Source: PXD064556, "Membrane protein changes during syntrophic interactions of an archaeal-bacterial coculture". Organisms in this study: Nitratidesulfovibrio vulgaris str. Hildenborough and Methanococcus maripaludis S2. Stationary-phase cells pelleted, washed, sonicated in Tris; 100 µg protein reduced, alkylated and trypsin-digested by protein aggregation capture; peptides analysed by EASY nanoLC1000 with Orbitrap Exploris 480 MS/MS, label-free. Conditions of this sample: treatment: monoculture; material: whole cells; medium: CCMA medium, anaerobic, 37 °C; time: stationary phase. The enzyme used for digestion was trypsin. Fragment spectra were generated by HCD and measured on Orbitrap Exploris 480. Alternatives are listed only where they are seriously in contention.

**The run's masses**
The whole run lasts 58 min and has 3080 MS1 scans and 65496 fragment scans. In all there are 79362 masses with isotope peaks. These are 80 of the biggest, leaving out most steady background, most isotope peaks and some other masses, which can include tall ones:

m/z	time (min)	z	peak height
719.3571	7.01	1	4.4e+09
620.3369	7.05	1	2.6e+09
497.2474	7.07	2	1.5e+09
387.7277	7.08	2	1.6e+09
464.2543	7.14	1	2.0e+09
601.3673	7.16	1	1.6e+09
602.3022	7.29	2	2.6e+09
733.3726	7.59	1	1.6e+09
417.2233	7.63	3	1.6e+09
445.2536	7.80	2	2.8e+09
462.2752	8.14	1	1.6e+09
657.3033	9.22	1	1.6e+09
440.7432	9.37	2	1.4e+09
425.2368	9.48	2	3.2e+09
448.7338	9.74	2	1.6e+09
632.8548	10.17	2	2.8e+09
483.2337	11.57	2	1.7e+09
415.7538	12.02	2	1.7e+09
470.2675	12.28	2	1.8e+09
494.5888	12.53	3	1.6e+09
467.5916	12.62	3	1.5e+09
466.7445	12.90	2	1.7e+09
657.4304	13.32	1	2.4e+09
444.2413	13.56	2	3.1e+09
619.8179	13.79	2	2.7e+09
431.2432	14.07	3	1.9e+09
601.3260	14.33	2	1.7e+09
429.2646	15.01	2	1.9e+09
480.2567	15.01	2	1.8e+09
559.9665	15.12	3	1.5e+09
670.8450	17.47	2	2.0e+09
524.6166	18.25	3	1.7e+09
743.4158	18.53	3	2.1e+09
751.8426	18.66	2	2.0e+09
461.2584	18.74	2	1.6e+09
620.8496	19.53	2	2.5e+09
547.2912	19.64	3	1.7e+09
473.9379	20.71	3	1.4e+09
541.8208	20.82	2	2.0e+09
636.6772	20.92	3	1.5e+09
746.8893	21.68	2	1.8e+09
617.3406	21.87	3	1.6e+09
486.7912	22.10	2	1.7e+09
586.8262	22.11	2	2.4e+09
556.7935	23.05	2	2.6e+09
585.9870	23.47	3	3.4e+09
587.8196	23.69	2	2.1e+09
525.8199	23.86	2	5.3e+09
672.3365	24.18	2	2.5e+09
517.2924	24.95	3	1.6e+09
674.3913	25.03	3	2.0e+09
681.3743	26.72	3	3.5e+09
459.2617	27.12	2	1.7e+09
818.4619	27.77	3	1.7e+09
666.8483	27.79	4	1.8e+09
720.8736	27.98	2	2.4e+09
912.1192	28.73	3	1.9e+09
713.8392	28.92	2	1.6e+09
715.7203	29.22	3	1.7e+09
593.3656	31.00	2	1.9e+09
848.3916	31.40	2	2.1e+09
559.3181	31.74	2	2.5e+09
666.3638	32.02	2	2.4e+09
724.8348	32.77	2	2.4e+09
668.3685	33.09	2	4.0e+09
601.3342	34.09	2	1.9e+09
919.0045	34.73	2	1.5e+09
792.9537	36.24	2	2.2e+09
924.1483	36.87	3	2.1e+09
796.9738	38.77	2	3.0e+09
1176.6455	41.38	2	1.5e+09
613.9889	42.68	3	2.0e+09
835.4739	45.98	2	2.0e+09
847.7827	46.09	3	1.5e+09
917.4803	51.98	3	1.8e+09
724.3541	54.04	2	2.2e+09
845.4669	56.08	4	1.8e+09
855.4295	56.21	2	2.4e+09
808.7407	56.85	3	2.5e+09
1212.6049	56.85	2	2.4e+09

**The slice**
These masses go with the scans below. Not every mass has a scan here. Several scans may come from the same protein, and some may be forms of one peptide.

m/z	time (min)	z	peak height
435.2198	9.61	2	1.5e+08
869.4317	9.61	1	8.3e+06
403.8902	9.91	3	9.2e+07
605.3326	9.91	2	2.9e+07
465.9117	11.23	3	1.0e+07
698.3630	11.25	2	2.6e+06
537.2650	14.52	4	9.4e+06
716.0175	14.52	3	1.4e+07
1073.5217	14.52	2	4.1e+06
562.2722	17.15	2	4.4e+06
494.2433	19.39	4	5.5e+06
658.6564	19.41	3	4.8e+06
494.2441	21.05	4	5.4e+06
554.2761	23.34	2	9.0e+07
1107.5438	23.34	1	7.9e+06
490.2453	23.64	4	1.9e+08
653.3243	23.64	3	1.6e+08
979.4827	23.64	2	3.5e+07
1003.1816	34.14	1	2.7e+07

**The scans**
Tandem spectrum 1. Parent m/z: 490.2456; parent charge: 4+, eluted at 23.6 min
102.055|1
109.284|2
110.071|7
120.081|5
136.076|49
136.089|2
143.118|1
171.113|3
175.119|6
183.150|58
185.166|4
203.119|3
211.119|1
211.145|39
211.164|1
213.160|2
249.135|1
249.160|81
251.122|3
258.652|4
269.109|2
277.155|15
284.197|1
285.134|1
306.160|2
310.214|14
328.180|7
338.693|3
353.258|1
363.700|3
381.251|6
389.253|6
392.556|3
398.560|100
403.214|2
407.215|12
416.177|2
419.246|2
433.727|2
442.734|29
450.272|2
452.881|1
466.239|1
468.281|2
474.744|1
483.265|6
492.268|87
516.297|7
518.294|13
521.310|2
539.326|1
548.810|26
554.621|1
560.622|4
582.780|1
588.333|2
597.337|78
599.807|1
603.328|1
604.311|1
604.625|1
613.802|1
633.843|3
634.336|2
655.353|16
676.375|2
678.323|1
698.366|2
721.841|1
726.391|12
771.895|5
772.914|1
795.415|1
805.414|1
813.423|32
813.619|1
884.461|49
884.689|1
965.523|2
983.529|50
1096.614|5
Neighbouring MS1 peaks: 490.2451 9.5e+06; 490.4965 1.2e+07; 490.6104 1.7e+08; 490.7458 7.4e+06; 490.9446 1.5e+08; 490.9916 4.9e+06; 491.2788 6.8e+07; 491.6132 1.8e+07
Peak labels: 516.297: y4 | 110.071: H immonium | 175.119: y1 | 120.081: F immonium | 771.895: y13^2 | 560.622: y14^3 | 258.652: y4^2 | 633.843: y11^2 | 251.122: a2 | 419.246: y3 | 416.177: b3 | 698.366: y12^2 | 306.160: y2 | 678.323: b11^2 | 613.802: b10^2 | 102.055: E immonium | 604.311: y15^3 | 721.841: b12^2 | 603.328: y5
Assignment: FMHFEGAIRHESPLMR (90%)
From: Tungsten-containing formylmethanofuran dehydrogenase 2 subunit B (fwdB, Q6LWL8)
Probable second peptide in the scan: YIPIVASAHETIR/3 at m/z 490.61, with 277.155: b2 | 389.253: y3 | 518.294: y4 | 655.353: y5 | 726.391: y6 | 813.423: y7 | 884.461: y8 | 983.529: y9 | 1096.614: y10

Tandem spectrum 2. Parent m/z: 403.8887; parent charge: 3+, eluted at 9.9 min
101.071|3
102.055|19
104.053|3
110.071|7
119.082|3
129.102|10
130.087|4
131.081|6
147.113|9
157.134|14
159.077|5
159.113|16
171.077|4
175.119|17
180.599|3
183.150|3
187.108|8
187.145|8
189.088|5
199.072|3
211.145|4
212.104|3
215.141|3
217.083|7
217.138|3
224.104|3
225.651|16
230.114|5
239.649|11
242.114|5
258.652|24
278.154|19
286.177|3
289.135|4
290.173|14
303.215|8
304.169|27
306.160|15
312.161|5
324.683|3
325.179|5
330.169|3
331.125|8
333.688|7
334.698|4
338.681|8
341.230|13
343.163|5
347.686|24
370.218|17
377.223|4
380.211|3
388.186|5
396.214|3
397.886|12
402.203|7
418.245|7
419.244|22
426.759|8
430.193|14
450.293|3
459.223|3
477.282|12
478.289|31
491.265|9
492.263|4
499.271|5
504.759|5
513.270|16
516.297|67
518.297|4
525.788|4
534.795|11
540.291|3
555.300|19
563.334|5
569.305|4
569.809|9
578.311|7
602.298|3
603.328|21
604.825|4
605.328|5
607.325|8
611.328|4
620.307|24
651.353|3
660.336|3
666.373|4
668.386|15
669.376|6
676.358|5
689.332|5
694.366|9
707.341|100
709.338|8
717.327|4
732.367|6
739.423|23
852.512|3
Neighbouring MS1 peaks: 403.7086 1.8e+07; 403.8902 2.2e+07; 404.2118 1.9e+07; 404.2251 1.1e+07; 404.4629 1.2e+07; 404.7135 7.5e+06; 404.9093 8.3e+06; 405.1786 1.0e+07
Against scan 1, this peptide measures about 748.31 Da lighter. Shared peaks include that scan's y1, y2, y3, y4, y4^2 and y5. Shifted by that mass, divided by the ion's charge: scan 1's b10^2 to 239.649 (b4^2 here), b11^2 to 304.169 (b5^2 here), b12^2 to 347.686 (b6^2 here).
Peak labels: 516.297: y4 | 478.289: b4 | 304.169: b5^2 | 258.652: y4^2 | 347.686: b6^2 | 419.244: y3 | 603.328: y5 | 102.055: E immonium | 175.119: y1 | 513.270: y8^2 | 306.160: y2 | 157.134: a2 | 341.230: b3 | 397.886: prec-H2O^3 | 239.649: b4^2 | 569.809: y9^2 | 694.366: b6 | 338.681: b6-H2O^2 | 110.071: H immonium | 732.367: y6 | 504.759: y8-NH3^2 | 499.271: y4-NH3 | 676.358: b6-H2O | 605.328: prec^2 | 666.373: a6 | 289.135: y2-NH3 | 104.053: M immonium | 380.211: y9^3 | 450.293: a4 | 396.214: b7^2
Assignment: AIRHESPLMR (99%)
From: Tungsten-containing formylmethanofuran dehydrogenase 2 subunit B (fwdB, Q6LWL8)

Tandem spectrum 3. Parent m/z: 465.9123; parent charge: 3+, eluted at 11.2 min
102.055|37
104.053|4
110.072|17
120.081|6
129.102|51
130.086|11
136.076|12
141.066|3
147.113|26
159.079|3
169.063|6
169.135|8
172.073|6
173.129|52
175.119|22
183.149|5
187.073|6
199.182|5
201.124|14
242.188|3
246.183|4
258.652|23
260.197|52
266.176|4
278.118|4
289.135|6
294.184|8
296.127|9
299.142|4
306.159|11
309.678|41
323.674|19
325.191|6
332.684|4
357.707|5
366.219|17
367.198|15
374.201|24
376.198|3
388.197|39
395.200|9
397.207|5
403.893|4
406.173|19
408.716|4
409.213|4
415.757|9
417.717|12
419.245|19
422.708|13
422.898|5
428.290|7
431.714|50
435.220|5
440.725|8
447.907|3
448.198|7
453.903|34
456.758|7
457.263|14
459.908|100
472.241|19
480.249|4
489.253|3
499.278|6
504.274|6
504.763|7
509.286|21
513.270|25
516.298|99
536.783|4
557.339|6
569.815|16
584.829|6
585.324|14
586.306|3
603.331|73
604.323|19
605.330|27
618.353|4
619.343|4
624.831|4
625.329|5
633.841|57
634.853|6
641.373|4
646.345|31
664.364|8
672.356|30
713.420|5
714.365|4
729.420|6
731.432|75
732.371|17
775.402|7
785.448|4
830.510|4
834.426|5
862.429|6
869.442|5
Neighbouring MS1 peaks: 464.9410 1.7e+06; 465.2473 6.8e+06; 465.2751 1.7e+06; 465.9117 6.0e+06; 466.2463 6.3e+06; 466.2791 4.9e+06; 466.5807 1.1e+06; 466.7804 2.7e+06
Relative to scan 2, this peptide measures about 186.07 Da heavier. Shared peaks include that scan's y2, y3, y4, y4^2, y5, y6, y8^2 and y9^2. Moved by the same mass, divided by the ion's charge: that scan's b4 to 664.364 (b6 here), b4^2 to 332.684 (b6^2 here), b5^2 to 397.207 (b7^2 here), b6^2 to 440.725 (b8^2 here), b7^2 to 489.253 (b9^2 here).
Peak labels: 459.908: prec-H2O^3 | 516.298: y4 | 603.331: y5 | 633.841: y11^2 | 431.714: b8-H2O^2 | 388.197: b7-H2O^2 | 102.055: a1 | 646.345: b6-H2O | 605.330: y10^2 | 513.270: y8^2 | 258.652: y4^2 | 175.119: y1 | 509.286: b5-H2O | 323.674: b6-H2O^2 | 419.245: y3 | 110.072: H immonium | 732.371: y6 | 569.815: y9^2 | 585.324: y5-H2O | 306.159: y2 | 664.364: b6 | 440.725: b8^2 | 504.763: y8-NH3^2 | 862.429: b8-H2O | 169.063: b2-H2O | 504.274: y8-H2O^2 | 289.135: y2-NH3 | 187.073: b2 | 499.278: y4-NH3 | 397.207: b7^2 | 625.329: y11-NH3^2 | 435.220: y7^2 | 422.898: y11^3 | 869.442: y7 | 624.831: y11-H2O^2 | 536.783: b10-H2O^2 | 714.365: y6-H2O | 403.893: y10^3 | 332.684: b6^2 | 104.053: M immonium | 489.253: b9^2 | 586.306: y5-NH3 | 159.079: a2
Assignment: EGAIRHESPLMR (99%)
From: Tungsten-containing formylmethanofuran dehydrogenase 2 subunit B (fwdB, Q6LWL8)

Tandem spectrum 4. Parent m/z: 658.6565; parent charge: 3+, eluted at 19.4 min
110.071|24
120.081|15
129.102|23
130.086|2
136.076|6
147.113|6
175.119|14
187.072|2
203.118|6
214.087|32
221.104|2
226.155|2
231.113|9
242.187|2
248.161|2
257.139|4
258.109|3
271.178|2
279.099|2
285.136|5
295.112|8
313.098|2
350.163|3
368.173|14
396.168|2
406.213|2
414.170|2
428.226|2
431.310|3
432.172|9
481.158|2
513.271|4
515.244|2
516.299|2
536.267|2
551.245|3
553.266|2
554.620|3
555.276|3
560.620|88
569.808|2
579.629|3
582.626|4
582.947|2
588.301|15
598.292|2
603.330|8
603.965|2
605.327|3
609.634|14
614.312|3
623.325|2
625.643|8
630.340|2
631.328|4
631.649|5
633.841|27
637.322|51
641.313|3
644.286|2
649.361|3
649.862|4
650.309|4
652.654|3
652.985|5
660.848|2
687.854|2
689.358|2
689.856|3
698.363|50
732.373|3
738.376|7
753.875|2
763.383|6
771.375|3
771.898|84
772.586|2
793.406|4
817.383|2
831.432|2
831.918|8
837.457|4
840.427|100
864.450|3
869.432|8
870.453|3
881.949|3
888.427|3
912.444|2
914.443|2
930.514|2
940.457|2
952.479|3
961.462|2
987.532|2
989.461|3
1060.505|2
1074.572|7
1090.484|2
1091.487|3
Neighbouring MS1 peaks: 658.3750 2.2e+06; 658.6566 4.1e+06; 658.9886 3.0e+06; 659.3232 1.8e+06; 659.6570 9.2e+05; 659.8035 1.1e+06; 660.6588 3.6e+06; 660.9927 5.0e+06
Against scan 1, this peptide measures about 15.99 Da heavier. The peaks in common include scan 1's y1, y4, y5, y11^2, y12^2, y13^2 and y14^3. Moved by the same mass, divided by the ion's charge: scan 1's b3 to 432.172, y15^3 to 609.634.
Peak labels: 840.427: y14^2 | 560.620: y14^3 | 771.898: y13^2 | 637.322: prec-CH4SO^3 | 698.363: y12^2 | 633.841: y11^2 | 110.071: H immonium | 120.081: F immonium | 368.173: b3-CH4SO | 609.634: y15^3 | 175.119: y1 | 432.172: b3 | 231.113: b2-CH4SO | 831.918: y14-NH3^2 | 295.112: b2 | 869.432: y7 | 603.330: y5 | 763.383: y13-NH3^2 | 652.985: prec-NH3^3 | 285.136: internal HF | 257.139: internal HF-CO | 513.271: y8^2 | 689.856: y12-NH3^2 | 732.373: y6 | 258.109: internal EGA | 605.327: y10^2 | 652.654: prec-H2O^3 | 187.072: internal EG | 516.299: y4 | 569.808: y9^2 | 644.286: b5-CH4SO | 553.266: b9^2 | 689.358: y12-H2O^2 | 515.244: b4-CH4SO
Assignment: FM[+15.9949]HFEGAIRHESPLMR (99%)
From: Tungsten-containing formylmethanofuran dehydrogenase 2 subunit B (fwdB, Q6LWL8)

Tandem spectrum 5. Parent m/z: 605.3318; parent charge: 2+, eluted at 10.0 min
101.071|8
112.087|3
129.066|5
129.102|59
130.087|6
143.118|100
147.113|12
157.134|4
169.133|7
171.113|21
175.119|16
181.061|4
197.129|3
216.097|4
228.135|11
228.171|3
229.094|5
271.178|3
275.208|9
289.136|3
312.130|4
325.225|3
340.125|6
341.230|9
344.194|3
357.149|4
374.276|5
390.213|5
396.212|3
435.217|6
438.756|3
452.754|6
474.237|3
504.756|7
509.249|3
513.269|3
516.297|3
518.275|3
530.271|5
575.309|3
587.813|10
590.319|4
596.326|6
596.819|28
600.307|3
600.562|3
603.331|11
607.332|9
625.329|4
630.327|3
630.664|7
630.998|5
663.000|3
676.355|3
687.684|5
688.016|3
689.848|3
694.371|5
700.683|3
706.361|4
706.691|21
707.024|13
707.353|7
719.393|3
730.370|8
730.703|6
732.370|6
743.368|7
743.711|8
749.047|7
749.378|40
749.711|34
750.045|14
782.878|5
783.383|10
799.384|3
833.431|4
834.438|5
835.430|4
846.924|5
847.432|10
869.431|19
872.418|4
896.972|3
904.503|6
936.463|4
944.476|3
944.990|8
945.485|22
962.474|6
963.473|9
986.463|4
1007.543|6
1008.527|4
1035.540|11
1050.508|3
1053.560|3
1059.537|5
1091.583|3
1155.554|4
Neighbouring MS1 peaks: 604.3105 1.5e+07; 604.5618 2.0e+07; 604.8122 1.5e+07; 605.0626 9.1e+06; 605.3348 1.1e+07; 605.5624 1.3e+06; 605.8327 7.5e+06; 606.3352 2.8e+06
The same neutral mass as scan 2, in a different charge state and at about the same time. Recurring here: that scan's b3, b6, b7^2, y1, y4, y5, y6 and y8^2.
Peak labels: 596.819: prec-NH3^2 | 869.431: y7 | 175.119: y1 | 603.331: y5 | 1035.540: b9 | 341.230: b3 | 607.332: b5 | 504.756: y8-NH3^2 | 732.370: y6 | 452.754: b8^2 | 596.326: prec-H2O^2 | 435.217: y7^2 | 1007.543: a9 | 904.503: b8 | 694.371: b6 | 157.134: a2 | 513.269: y8^2 | 112.087: R-NH3 immonium | 518.275: b9^2 | 396.212: b7^2 | 289.136: y2-NH3 | 516.297: y4 | 676.355: b6-H2O
Assignment: AIRHESPLMR (99%)
From: Tungsten-containing formylmethanofuran dehydrogenase 2 subunit B (fwdB, Q6LWL8)

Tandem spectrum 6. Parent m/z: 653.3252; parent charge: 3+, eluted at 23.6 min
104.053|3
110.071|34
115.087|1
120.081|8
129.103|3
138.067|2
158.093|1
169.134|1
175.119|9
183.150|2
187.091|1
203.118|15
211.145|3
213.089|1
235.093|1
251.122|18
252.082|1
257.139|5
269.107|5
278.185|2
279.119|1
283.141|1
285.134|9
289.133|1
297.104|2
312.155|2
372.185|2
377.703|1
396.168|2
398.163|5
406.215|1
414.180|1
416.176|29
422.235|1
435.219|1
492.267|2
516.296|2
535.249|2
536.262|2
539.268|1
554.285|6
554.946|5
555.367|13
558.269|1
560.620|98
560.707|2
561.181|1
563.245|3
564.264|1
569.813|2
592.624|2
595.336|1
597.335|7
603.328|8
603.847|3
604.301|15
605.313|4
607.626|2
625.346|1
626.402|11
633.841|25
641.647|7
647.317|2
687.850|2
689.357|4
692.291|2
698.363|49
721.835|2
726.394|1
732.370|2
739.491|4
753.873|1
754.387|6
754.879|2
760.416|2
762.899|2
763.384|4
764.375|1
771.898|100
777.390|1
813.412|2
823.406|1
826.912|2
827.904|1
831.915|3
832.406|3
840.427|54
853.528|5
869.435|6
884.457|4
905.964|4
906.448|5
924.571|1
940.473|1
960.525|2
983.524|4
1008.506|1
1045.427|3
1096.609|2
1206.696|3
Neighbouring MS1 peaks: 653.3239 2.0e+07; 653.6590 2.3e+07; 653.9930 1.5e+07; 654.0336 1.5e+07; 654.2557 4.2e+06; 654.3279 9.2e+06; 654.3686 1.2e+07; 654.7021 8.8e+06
The same neutral mass as scan 1, at another charge and at about the same time. Shared peaks include that scan's y1, y4, y5, y11^2, y12^2, y13^2, y14^3 and y15^3.
Peak labels: 771.898: y13^2 | 560.620: y14^3 | 840.427: y14^2 | 698.363: y12^2 | 110.071: H immonium | 416.176: b3 | 633.841: y11^2 | 251.122: a2 | 604.301: y15^3 | 175.119: y1 | 285.134: internal HF | 120.081: F immonium | 603.328: y5 | 869.435: y7 | 269.107: internal MH | 257.139: internal HF-CO | 398.163: b3-H2O | 763.384: y13-NH3^2 | 689.357: y12-H2O^2 | 831.915: y14-NH3^2 | 104.053: M immonium | 563.245: b4 | 211.145: internal PL | 535.249: a4 | 516.296: y4 | 647.317: prec-H2O^3 | 692.291: b5 | 183.150: internal PL-CO | 732.370: y6 | 396.168: internal HFE-H2O | 721.835: b12^2 | 569.813: y9^2 | 826.912: b14^2 | 536.262: b9-H2O^2 | 762.899: y13-H2O^2 | 279.119: b2 | 435.219: y7^2 | 289.133: y2-NH3 | 158.093: y1-NH3 | 1008.506: y8-NH3 | 414.180: internal HFE
Assignment: FMHFEGAIRHESPLMR (99%)
From: Tungsten-containing formylmethanofuran dehydrogenase 2 subunit B (fwdB, Q6LWL8)
Probable second peptide in the scan: GKM[+15.9949]PQPVPANANLAPLVAR/3 at m/z 654.03, with 558.269: b5 | 626.402: y6 | 853.528: y8 | 1206.696: y12

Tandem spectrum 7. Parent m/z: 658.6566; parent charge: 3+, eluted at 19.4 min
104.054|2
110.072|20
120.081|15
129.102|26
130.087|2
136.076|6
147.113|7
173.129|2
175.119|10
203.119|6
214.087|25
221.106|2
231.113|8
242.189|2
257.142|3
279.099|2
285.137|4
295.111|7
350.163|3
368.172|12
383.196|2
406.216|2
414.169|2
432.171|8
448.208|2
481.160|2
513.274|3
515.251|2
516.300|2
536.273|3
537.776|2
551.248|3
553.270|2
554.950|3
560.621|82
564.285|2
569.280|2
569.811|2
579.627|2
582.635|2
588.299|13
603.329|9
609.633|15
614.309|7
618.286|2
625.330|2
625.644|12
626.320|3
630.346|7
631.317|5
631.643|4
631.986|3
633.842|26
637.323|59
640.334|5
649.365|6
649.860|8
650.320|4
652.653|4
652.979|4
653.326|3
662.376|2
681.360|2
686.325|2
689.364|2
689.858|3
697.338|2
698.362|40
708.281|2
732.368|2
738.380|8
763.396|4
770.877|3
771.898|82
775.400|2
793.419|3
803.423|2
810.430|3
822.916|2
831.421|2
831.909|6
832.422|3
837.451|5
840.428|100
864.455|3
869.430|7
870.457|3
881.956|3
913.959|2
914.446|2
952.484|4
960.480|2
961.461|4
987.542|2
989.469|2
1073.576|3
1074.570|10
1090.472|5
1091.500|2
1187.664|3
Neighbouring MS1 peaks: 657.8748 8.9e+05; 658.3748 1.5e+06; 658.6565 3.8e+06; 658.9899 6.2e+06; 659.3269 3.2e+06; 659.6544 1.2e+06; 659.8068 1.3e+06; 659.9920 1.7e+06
Same precursor as scan 4 and at about the same time. The peaks in common include scan 4's y8^2, y9^2, y11^2, y12^2, y13^2, y14^2, y14^3 and y15^3.
Peak labels: 840.428: y14^2 | 560.621: y14^3 | 771.898: y13^2 | 637.323: prec-CH4SO^3 | 698.362: y12^2 | 633.842: y11^2 | 110.072: H immonium | 609.633: y15^3 | 120.081: F immonium | 368.172: b3-CH4SO | 175.119: y1 | 603.329: y5 | 231.113: b2-CH4SO | 432.171: b3 | 869.430: y7 | 295.111: b2 | 831.909: y14-NH3^2 | 652.979: prec-NH3^3 | 652.653: prec-H2O^3 | 285.137: internal HF | 689.858: y12-NH3^2 | 257.142: internal HF-CO | 513.274: y8^2 | 689.364: y12-H2O^2 | 516.300: y4 | 569.811: y9^2 | 708.281: b5 | 732.368: y6 | 831.421: y14-H2O^2 | 553.270: b9^2 | 104.054: M immonium | 686.325: b11^2 | 625.330: y11-NH3^2
Assignment: FM[+15.9949]HFEGAIRHESPLMR (99%)
From: Tungsten-containing formylmethanofuran dehydrogenase 2 subunit B (fwdB, Q6LWL8)

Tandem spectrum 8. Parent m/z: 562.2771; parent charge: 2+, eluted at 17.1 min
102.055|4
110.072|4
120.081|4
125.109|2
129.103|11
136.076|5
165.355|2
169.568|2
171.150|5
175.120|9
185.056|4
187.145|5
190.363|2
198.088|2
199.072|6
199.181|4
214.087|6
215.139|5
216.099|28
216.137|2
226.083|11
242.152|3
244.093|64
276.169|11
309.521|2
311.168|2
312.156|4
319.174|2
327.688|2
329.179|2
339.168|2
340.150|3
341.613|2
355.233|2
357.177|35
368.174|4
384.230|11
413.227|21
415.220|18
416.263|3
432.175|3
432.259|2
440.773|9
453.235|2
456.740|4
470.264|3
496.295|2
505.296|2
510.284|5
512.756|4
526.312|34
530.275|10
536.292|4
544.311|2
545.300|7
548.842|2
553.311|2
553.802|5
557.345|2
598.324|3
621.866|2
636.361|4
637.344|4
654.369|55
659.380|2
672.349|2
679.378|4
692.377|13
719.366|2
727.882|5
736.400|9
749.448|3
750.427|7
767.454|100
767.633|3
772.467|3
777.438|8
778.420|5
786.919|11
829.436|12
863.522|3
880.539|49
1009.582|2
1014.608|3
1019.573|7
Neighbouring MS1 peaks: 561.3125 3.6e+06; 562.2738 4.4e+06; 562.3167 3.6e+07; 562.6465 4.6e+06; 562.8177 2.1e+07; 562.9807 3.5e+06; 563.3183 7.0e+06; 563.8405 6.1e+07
Against scan 4, the neutral mass is about 850.41 Da lighter. Shared peaks include scan 4's b3 and y1. Shifted by that mass, divided by the ion's charge: that scan's y14^2 to 415.220 (y7^2 here).
Peak labels: 415.220: y7^2 | 692.377: y6 | 829.436: y7 | 530.275: prec-CH4SO^2 | 175.120: y1 | 545.300: y5 | 110.072: H immonium | 102.055: E immonium | 120.081: F immonium | 368.174: b3-CH4SO | 416.263: y4 | 432.175: b3
Assignment: FM[+15.9949]HFEGAIR (90%)
From: Tungsten-containing formylmethanofuran dehydrogenase 2 subunit B (fwdB, Q6LWL8)
Probable second peptide in the scan: NEILQIHTR/2 at m/z 562.32, with 244.093: b2 | 276.169: y2 | 357.177: b3 | 413.227: y3 | 470.264: b4 | 526.312: y4 | 598.324: b5 | 654.369: y5 | 767.454: y6 | 880.539: y7 | 1009.582: y8

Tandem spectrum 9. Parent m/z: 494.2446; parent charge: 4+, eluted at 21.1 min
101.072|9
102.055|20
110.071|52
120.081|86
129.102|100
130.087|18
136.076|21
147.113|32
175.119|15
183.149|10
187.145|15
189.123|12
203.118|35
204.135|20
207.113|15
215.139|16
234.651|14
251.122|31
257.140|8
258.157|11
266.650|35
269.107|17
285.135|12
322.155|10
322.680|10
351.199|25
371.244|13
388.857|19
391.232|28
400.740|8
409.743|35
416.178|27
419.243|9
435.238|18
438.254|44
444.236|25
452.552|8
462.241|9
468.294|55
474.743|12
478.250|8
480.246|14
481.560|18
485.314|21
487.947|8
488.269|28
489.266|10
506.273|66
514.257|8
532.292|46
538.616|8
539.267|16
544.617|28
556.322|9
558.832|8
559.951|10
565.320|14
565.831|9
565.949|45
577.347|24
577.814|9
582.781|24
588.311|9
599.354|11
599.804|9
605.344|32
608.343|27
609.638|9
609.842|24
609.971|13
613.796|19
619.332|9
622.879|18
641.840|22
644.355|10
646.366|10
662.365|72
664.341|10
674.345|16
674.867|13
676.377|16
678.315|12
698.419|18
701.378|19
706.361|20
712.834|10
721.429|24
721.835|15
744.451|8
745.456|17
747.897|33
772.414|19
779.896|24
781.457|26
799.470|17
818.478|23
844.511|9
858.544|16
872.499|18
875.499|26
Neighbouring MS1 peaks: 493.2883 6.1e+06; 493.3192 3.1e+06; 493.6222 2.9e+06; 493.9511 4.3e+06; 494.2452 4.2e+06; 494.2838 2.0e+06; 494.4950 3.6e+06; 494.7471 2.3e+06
Relative to scan 6, this peptide measures about 16.00 Da heavier. Recurring here: that scan's b3, b12^2 and y1. Shifted by that mass, divided by the ion's charge: scan 6's y4 to 532.292, y5 to 619.332, y9^2 to 577.814, y11^2 to 641.840, y12^2 to 706.361.
Peak labels: 120.081: F immonium | 468.294: y4-CH4SO | 110.071: H immonium | 532.292: y4 | 565.949: y14^3 | 266.650: y4^2 | 747.897: y13-CH4SO^2 | 251.122: a2 | 416.178: b3 | 779.896: y13^2 | 609.842: y11-CH4SO^2 | 641.840: y11^2 | 706.361: y12^2 | 102.055: E immonium | 613.796: b10^2 | 481.560: b12^3 | 435.238: y3 | 721.835: b12^2 | 175.119: y1 | 234.651: y4-CH4SO^2 | 609.971: y15^3 13C | 678.315: b11^2 | 258.157: y2-CH4SO | 712.834: b12-H2O^2 | 322.155: y2 | 609.638: y15^3 | 619.332: y5 | 577.814: y9^2 | 452.552: b11^3
Assignment: FMHFEGAIRHESPLM[+15.9949]R (99%)
From: Tungsten-containing formylmethanofuran dehydrogenase 2 subunit B (fwdB, Q6LWL8)
Probable second peptide in the scan: RVYSVGPLKEFGK/3 at m/z 493.95, with 147.113: y1 | 204.135: y2 | 419.243: b3 | 480.246: y4 | 506.273: b4 | 605.344: b5 | 608.343: y5 | 662.365: b6 | 721.429: y6 | 818.478: y7 | 872.499: b8 | 875.499: y8

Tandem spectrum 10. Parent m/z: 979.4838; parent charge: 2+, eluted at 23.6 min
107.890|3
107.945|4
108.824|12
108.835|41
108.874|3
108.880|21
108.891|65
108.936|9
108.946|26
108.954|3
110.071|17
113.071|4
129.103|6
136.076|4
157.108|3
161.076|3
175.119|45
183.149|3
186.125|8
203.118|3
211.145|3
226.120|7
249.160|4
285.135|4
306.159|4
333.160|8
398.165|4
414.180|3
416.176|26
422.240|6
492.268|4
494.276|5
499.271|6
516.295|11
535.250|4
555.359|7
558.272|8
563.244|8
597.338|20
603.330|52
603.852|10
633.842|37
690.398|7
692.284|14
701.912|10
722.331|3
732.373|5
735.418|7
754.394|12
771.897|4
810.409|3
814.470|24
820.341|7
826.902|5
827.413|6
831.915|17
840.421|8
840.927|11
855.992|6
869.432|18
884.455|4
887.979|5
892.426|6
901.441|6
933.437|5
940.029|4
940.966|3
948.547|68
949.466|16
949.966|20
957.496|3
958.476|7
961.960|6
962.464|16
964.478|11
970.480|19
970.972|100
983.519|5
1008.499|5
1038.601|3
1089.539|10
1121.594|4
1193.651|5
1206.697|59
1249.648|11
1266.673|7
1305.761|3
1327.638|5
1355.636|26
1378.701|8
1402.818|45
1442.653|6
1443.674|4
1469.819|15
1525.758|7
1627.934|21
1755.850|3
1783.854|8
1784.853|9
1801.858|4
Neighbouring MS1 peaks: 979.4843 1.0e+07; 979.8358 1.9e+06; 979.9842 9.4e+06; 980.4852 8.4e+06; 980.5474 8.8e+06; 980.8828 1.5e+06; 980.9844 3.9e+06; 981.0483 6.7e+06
The same neutral mass as scan 1, at another charge and at about the same time. Shared peaks include that scan's b3, y1, y2, y4, y5, y11^2 and y13^2.
Peak labels: 970.972: prec-NH3^2 | 603.330: y5 | 175.119: y1 | 633.842: y11^2 | 416.176: b3 | 1355.636: b11 | 970.480: prec-H2O^2 | 869.432: y7 | 831.915: y14-NH3^2 | 110.071: H immonium | 692.284: b5 | 840.927: y14^2 13C | 1249.648: y11-NH3 | 516.295: y4 | 1089.539: b9 | 1784.853: b15 13C | 840.421: y14^2 | 1378.701: y12-NH3 | 563.244: b4 | 1783.854: b15 | 820.341: b7 | 1525.758: y13-NH3 | 1266.673: y11 | 892.426: b15^2 | 499.271: y4-NH3 | 1442.653: b12 | 1008.499: y8-NH3 | 732.373: y6 | 826.902: b14^2 | 933.437: b8 | 1327.638: a11 | 398.165: b3-H2O | 535.250: a4 | 771.897: y13^2 | 1121.594: y9-NH3 | 285.135: internal HF | 306.159: y2 | 414.180: internal HFE | 1755.850: a15 | 183.149: internal PL-CO | 157.108: y1-H2O | 211.145: internal PL
Assignment: FMHFEGAIRHESPLMR (99%)
From: Tungsten-containing formylmethanofuran dehydrogenase 2 subunit B (fwdB, Q6LWL8)

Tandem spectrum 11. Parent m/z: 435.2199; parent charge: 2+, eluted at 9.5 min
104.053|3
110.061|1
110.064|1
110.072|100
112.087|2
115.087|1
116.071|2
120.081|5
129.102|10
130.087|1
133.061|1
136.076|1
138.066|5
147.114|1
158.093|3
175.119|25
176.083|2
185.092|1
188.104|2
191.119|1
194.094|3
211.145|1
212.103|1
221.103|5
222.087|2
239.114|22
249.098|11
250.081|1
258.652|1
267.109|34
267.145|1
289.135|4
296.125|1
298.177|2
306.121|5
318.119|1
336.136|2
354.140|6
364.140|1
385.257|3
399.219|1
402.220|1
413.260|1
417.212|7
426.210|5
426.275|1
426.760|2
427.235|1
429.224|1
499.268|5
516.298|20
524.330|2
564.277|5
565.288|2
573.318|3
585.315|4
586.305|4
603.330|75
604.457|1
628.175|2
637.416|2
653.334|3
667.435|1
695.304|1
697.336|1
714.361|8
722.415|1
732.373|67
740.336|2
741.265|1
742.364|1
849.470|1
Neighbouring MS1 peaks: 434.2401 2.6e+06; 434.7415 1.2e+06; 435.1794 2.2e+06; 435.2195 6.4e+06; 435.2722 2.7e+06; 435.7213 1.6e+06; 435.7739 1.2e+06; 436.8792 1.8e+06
Relative to scan 2, this peptide measures about 340.22 Da lighter. Recurring here: scan 2's y1, y4, y4^2, y5 and y6. Shifted by that mass: that scan's b6 to 354.140 (b3 here).
Peak labels: 110.072: H immonium | 603.330: y5 | 732.373: y6 | 267.109: b2 | 175.119: y1 | 239.114: a2 | 516.298: y4 | 249.098: b2-H2O | 714.361: y6-H2O | 354.140: b3 | 426.210: prec-H2O^2 | 564.277: b5 | 499.268: y4-NH3 | 586.305: y5-NH3 | 585.315: y5-H2O | 289.135: y2-NH3 | 104.053: M immonium | 158.093: y1-NH3 | 112.087: R-NH3 immonium | 298.177: internal SPL | 402.220: y3-NH3 | 258.652: y4^2 | 211.145: internal PL | 185.092: internal SP
Assignment: HESPLMR (99%)
From: Tungsten-containing formylmethanofuran dehydrogenase 2 subunit B (fwdB, Q6LWL8)

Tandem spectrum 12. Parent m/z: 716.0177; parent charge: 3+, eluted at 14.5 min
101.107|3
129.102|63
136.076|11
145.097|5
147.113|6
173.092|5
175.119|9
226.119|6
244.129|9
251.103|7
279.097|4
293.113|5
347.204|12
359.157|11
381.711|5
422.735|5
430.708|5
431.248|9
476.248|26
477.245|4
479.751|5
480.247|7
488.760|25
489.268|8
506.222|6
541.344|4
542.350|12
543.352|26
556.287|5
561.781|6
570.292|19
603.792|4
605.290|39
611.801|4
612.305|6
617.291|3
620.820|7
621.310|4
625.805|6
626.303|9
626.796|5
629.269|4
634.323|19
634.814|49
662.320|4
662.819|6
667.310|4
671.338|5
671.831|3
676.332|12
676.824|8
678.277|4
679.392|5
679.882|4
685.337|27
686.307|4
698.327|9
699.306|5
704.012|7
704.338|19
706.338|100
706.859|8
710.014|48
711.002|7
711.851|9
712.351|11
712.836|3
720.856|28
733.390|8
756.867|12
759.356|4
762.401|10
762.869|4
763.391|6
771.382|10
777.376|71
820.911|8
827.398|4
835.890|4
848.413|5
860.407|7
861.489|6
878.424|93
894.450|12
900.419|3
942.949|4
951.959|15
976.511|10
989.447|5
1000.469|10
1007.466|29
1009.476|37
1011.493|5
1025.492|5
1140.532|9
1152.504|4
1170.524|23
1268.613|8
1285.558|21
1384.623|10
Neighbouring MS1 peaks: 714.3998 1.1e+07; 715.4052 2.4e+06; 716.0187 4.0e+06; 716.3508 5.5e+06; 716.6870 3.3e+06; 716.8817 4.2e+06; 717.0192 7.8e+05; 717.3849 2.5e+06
Peak labels: 706.338: y6 | 878.424: y8 | 777.376: y7 | 634.814: b10^2 | 710.014: prec-H2O^3 | 605.290: y5 | 1009.476: y17^2 | 1007.466: y9 | 720.856: b12^2 | 685.337: b11^2 | 476.248: y4 | 488.760: b8^2 | 1170.524: y10 | 1285.558: y11 | 634.323: b5 | 570.292: b9^2 | 951.959: y16^2 | 347.204: y3 | 894.450: y15^2 | 676.332: b11-H2O^2 | 756.867: y13^2 | 359.157: b3 | 712.351: b12-H2O^2 13C | 136.076: Y immonium | 1384.623: y12 | 771.382: b13^2 | 1000.469: y17-H2O^2 | 976.511: b8 | 175.119: y1 | 711.851: b12-H2O^2 | 626.303: b10-NH3^2 | 244.129: b2 | 431.248: b7^2 | 1268.613: b10 | 820.911: y14^2 | 676.824: b11-NH3^2 | 251.103: internal DY-CO | 480.247: b8-NH3^2 | 860.407: y8-H2O | 625.805: b10-H2O^2 | 561.781: b9-NH3^2 | 506.222: b4 | 226.119: b2-H2O | 861.489: b7 | 422.735: b7-NH3^2 | 989.447: y9-H2O | 430.708: y8-H2O^2 | 479.751: b8-H2O^2 | 173.092: internal TA | 293.113: internal YE | 145.097: internal TA-CO | 381.711: b6^2 | 942.949: y16-H2O^2 | 762.869: b13-NH3^2 | 279.097: internal DY | 101.107: a1 | 900.419: b15^2 | 617.291: b5-NH3
Assignment: KDDFKKVDYETATEETAR (99%)
From: Tungsten-containing formylmethanofuran dehydrogenase 2 subunit B (fwdB, Q6LWL8)

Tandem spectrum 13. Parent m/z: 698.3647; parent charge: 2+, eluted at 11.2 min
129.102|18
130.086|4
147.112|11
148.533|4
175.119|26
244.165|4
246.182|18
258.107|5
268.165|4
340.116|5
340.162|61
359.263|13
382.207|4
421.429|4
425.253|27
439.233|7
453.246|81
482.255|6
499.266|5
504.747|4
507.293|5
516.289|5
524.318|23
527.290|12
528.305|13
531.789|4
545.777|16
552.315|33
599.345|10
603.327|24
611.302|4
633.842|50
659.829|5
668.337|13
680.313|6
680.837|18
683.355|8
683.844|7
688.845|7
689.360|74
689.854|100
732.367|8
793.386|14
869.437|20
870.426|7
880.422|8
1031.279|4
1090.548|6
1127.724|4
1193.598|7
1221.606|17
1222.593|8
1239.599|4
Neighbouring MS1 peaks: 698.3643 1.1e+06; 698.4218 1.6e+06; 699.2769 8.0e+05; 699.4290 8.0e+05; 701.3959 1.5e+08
The same neutral mass as scan 3, at another charge and at about the same time. Shared peaks include scan 3's y1, y4, y5, y6, y7 and y11^2.
Peak labels: 689.854: prec-NH3^2 | 689.360: prec-H2O^2 | 633.842: y11^2 | 175.119: y1 | 603.327: y5 | 869.437: y7 | 1221.606: b11 | 545.777: b10^2 | 793.386: b7 | 527.290: b5 | 880.422: b8 | 732.367: y6 | 1193.598: a11 | 1090.548: b10 | 516.289: y4 | 258.107: b3 | 499.266: y4-NH3 | 504.747: y8-NH3^2 | 611.302: b11^2
Assignment: EGAIRHESPLMR (99%)
From: Tungsten-containing formylmethanofuran dehydrogenase 2 subunit B (fwdB, Q6LWL8)

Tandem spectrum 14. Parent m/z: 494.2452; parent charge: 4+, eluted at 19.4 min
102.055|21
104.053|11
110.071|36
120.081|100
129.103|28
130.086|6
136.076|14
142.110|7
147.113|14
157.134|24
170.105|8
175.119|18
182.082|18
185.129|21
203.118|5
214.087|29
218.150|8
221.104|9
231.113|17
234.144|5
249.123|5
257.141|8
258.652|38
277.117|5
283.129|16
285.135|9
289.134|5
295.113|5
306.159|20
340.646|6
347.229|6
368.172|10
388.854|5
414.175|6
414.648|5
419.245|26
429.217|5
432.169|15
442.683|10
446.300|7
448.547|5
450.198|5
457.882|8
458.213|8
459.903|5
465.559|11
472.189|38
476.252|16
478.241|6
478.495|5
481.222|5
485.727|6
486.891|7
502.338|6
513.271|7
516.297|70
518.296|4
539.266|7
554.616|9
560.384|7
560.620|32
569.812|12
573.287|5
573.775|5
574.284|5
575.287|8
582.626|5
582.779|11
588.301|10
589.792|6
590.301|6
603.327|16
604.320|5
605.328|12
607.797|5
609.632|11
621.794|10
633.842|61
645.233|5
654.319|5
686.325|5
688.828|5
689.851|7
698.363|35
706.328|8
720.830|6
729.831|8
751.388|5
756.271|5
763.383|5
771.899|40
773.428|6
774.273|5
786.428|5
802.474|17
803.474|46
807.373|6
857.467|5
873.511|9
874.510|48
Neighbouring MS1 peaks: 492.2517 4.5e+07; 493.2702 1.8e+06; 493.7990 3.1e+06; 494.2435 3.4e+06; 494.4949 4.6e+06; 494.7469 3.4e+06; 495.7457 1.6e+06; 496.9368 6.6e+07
Same neutral mass as scan 7, at another charge and at about the same time. The peaks in common include that scan's y5, y8^2, y9^2, y11^2, y12^2, y13^2, y14^3 and y15^3.
Peak labels: 120.081: F immonium | 516.297: y4 | 633.842: y11^2 | 771.899: y13^2 | 258.652: y4^2 | 110.071: H immonium | 698.363: y12^2 | 560.620: y14^3 | 419.245: y3 | 102.055: E immonium | 306.159: y2 | 175.119: y1 | 231.113: b2-CH4SO | 603.327: y5 | 432.169: b3 | 569.812: y9^2 | 605.328: y10^2 | 104.053: M immonium | 609.632: y15^3 | 621.794: b10^2 | 368.172: b3-CH4SO | 285.135: internal HF | 729.831: b12^2 | 257.141: internal HF-CO | 458.213: b11^3 13C | 457.882: b11^3 | 689.851: y12-NH3^2 | 513.271: y8^2 | 486.891: b12^3 | 720.830: b12-H2O^2 | 478.241: prec-CH4SO^4 | 414.175: internal HFE | 277.117: internal FE | 686.325: b11^2 | 295.113: b2 | 249.123: internal FE-CO | 289.134: y2-NH3 | 429.217: internal SPLM | 478.495: prec-CH4SO^4 13C | 763.383: y13-NH3^2
Assignment: FM[+15.9949]HFEGAIRHESPLMR (99%)
From: Tungsten-containing formylmethanofuran dehydrogenase 2 subunit B (fwdB, Q6LWL8)
Probable second peptide in the scan: IANEIVLSK/2 at m/z 493.80, with 147.113: y1 | 185.129: b2 | 234.144: y2 | 347.229: y3 | 446.300: y4 | 802.474: y7 | 873.511: y8

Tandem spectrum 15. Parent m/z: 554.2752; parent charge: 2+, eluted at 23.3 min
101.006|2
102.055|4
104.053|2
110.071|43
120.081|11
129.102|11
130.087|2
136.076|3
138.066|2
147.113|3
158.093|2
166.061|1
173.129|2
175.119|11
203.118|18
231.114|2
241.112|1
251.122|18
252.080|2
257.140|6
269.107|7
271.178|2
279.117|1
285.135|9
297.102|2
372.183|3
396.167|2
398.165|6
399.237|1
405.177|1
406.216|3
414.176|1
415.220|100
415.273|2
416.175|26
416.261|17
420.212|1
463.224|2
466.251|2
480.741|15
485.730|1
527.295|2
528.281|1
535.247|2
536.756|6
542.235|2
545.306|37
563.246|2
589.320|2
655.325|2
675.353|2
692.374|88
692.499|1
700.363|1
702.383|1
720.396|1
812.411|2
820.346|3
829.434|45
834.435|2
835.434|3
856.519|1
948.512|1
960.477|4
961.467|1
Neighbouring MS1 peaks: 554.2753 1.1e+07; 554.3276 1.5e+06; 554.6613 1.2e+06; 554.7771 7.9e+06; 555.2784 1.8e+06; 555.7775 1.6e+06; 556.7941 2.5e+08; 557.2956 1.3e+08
Compared with scan 8, the neutral mass is about 16.00 Da lighter. The peaks in common include scan 8's y1, y4, y5, y6, y7 and y7^2. Moved by the same mass: that scan's b3 to 416.175.
Peak labels: 415.220: y7^2 | 692.374: y6 | 829.434: y7 | 110.071: H immonium | 545.306: y5 | 416.175: b3 | 251.122: a2 | 416.261: y4 | 480.741: y8^2 | 175.119: y1 | 120.081: F immonium | 285.135: internal HF | 269.107: internal MH | 257.140: internal HF-CO | 398.165: b3-H2O | 960.477: y8 | 102.055: E immonium | 820.346: b7 | 406.216: y7-H2O^2 | 675.353: y6-NH3 | 812.411: y7-NH3 | 158.093: y1-NH3 | 563.246: b4 | 527.295: y5-H2O | 535.247: a4 | 271.178: y2-NH3 | 396.167: internal HFE-H2O | 104.053: M immonium | 241.112: internal MH-CO | 279.117: b2 | 405.177: internal FEGA | 414.176: internal HFE | 399.237: y4-NH3 | 528.281: y5-NH3
Assignment: FMHFEGAIR (99%)
From: Tungsten-containing formylmethanofuran dehydrogenase 2 subunit B (fwdB, Q6LWL8)

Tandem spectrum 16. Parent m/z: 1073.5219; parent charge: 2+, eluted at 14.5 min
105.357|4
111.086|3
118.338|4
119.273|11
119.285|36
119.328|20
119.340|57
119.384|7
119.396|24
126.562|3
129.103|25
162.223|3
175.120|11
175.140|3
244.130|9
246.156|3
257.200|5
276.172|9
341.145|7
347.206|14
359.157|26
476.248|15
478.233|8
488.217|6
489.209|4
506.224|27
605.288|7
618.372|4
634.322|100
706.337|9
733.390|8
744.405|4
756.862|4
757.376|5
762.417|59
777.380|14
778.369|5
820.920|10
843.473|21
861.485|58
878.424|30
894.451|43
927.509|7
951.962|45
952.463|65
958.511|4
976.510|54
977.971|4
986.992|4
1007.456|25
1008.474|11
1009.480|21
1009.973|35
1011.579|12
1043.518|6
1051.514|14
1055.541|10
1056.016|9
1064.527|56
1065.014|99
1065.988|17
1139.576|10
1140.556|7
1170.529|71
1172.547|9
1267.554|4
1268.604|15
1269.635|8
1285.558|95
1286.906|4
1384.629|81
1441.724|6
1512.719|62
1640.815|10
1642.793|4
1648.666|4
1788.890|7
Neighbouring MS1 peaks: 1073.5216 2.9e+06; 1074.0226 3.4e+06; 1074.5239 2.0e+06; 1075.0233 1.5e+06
The same neutral mass as scan 12, at another charge and at about the same time. Recurring here: scan 12's y10, y11, y12, y13^2, y14^2, y15^2, y16^2 and y17^2.
Peak labels: 634.322: b5 | 1065.014: prec-NH3^2 | 1285.558: y11 | 1384.629: y12 | 1170.529: y10 | 952.463: y16^2 13C | 1512.719: y13 | 762.417: b6 | 861.485: b7 | 1064.527: prec-H2O^2 | 976.510: b8 | 951.962: y16^2 | 894.451: y15^2 | 878.424: y8 | 506.224: b4 | 359.157: b3 | 1007.456: y9 | 843.473: b7-H2O | 1009.480: y17^2 | 476.248: y4 | 1268.604: b10 | 777.380: y7 | 347.206: y3 | 175.120: y1 | 820.920: y14^2 | 1640.815: y14 | 1139.576: b9 | 276.172: internal FK | 244.130: b2 | 706.337: y6 | 478.233: a4 | 605.288: y5 | 341.145: b3-H2O | 488.217: b4-H2O | 257.200: internal KK | 756.862: y13^2 | 744.405: b6-H2O | 1267.554: y11-H2O | 958.511: b8-H2O | 246.156: y2
Assignment: KDDFKKVDYETATEETAR (99%)
From: Tungsten-containing formylmethanofuran dehydrogenase 2 subunit B (fwdB, Q6LWL8)

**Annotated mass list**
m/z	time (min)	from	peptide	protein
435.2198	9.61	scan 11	HESPLMR	fwdB
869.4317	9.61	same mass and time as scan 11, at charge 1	HESPLMR	fwdB
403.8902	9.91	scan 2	AIRHESPLMR	fwdB
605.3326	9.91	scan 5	AIRHESPLMR	fwdB
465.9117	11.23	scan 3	EGAIRHESPLMR	fwdB
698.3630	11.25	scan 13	EGAIRHESPLMR	fwdB
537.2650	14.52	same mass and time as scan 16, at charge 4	KDDFKKVDYETATEETAR	fwdB
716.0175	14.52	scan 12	KDDFKKVDYETATEETAR	fwdB
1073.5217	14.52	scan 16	KDDFKKVDYETATEETAR	fwdB
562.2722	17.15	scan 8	FM[+15.9949]HFEGAIR	fwdB
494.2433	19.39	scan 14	FM[+15.9949]HFEGAIRHESPLMR	fwdB
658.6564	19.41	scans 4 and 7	FM[+15.9949]HFEGAIRHESPLMR	fwdB
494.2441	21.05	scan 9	FMHFEGAIRHESPLM[+15.9949]R	fwdB
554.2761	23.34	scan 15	FMHFEGAIR	fwdB
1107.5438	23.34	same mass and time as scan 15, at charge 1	FMHFEGAIR	fwdB
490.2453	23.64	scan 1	FMHFEGAIRHESPLMR	fwdB
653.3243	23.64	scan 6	FMHFEGAIRHESPLMR	fwdB
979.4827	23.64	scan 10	FMHFEGAIRHESPLMR	fwdB
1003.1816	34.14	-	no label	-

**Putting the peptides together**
- Scans 1, 2, 3, 4, 5, 6, 7, 8, 9, 10, 11, 12, 13, 14, 15 and 16: 6 peptides of Tungsten-containing formylmethanofuran dehydrogenase 2 subunit B (fwdB, Q6LWL8). These scans cover residues 42-57 and 61-78 of its 434 residues.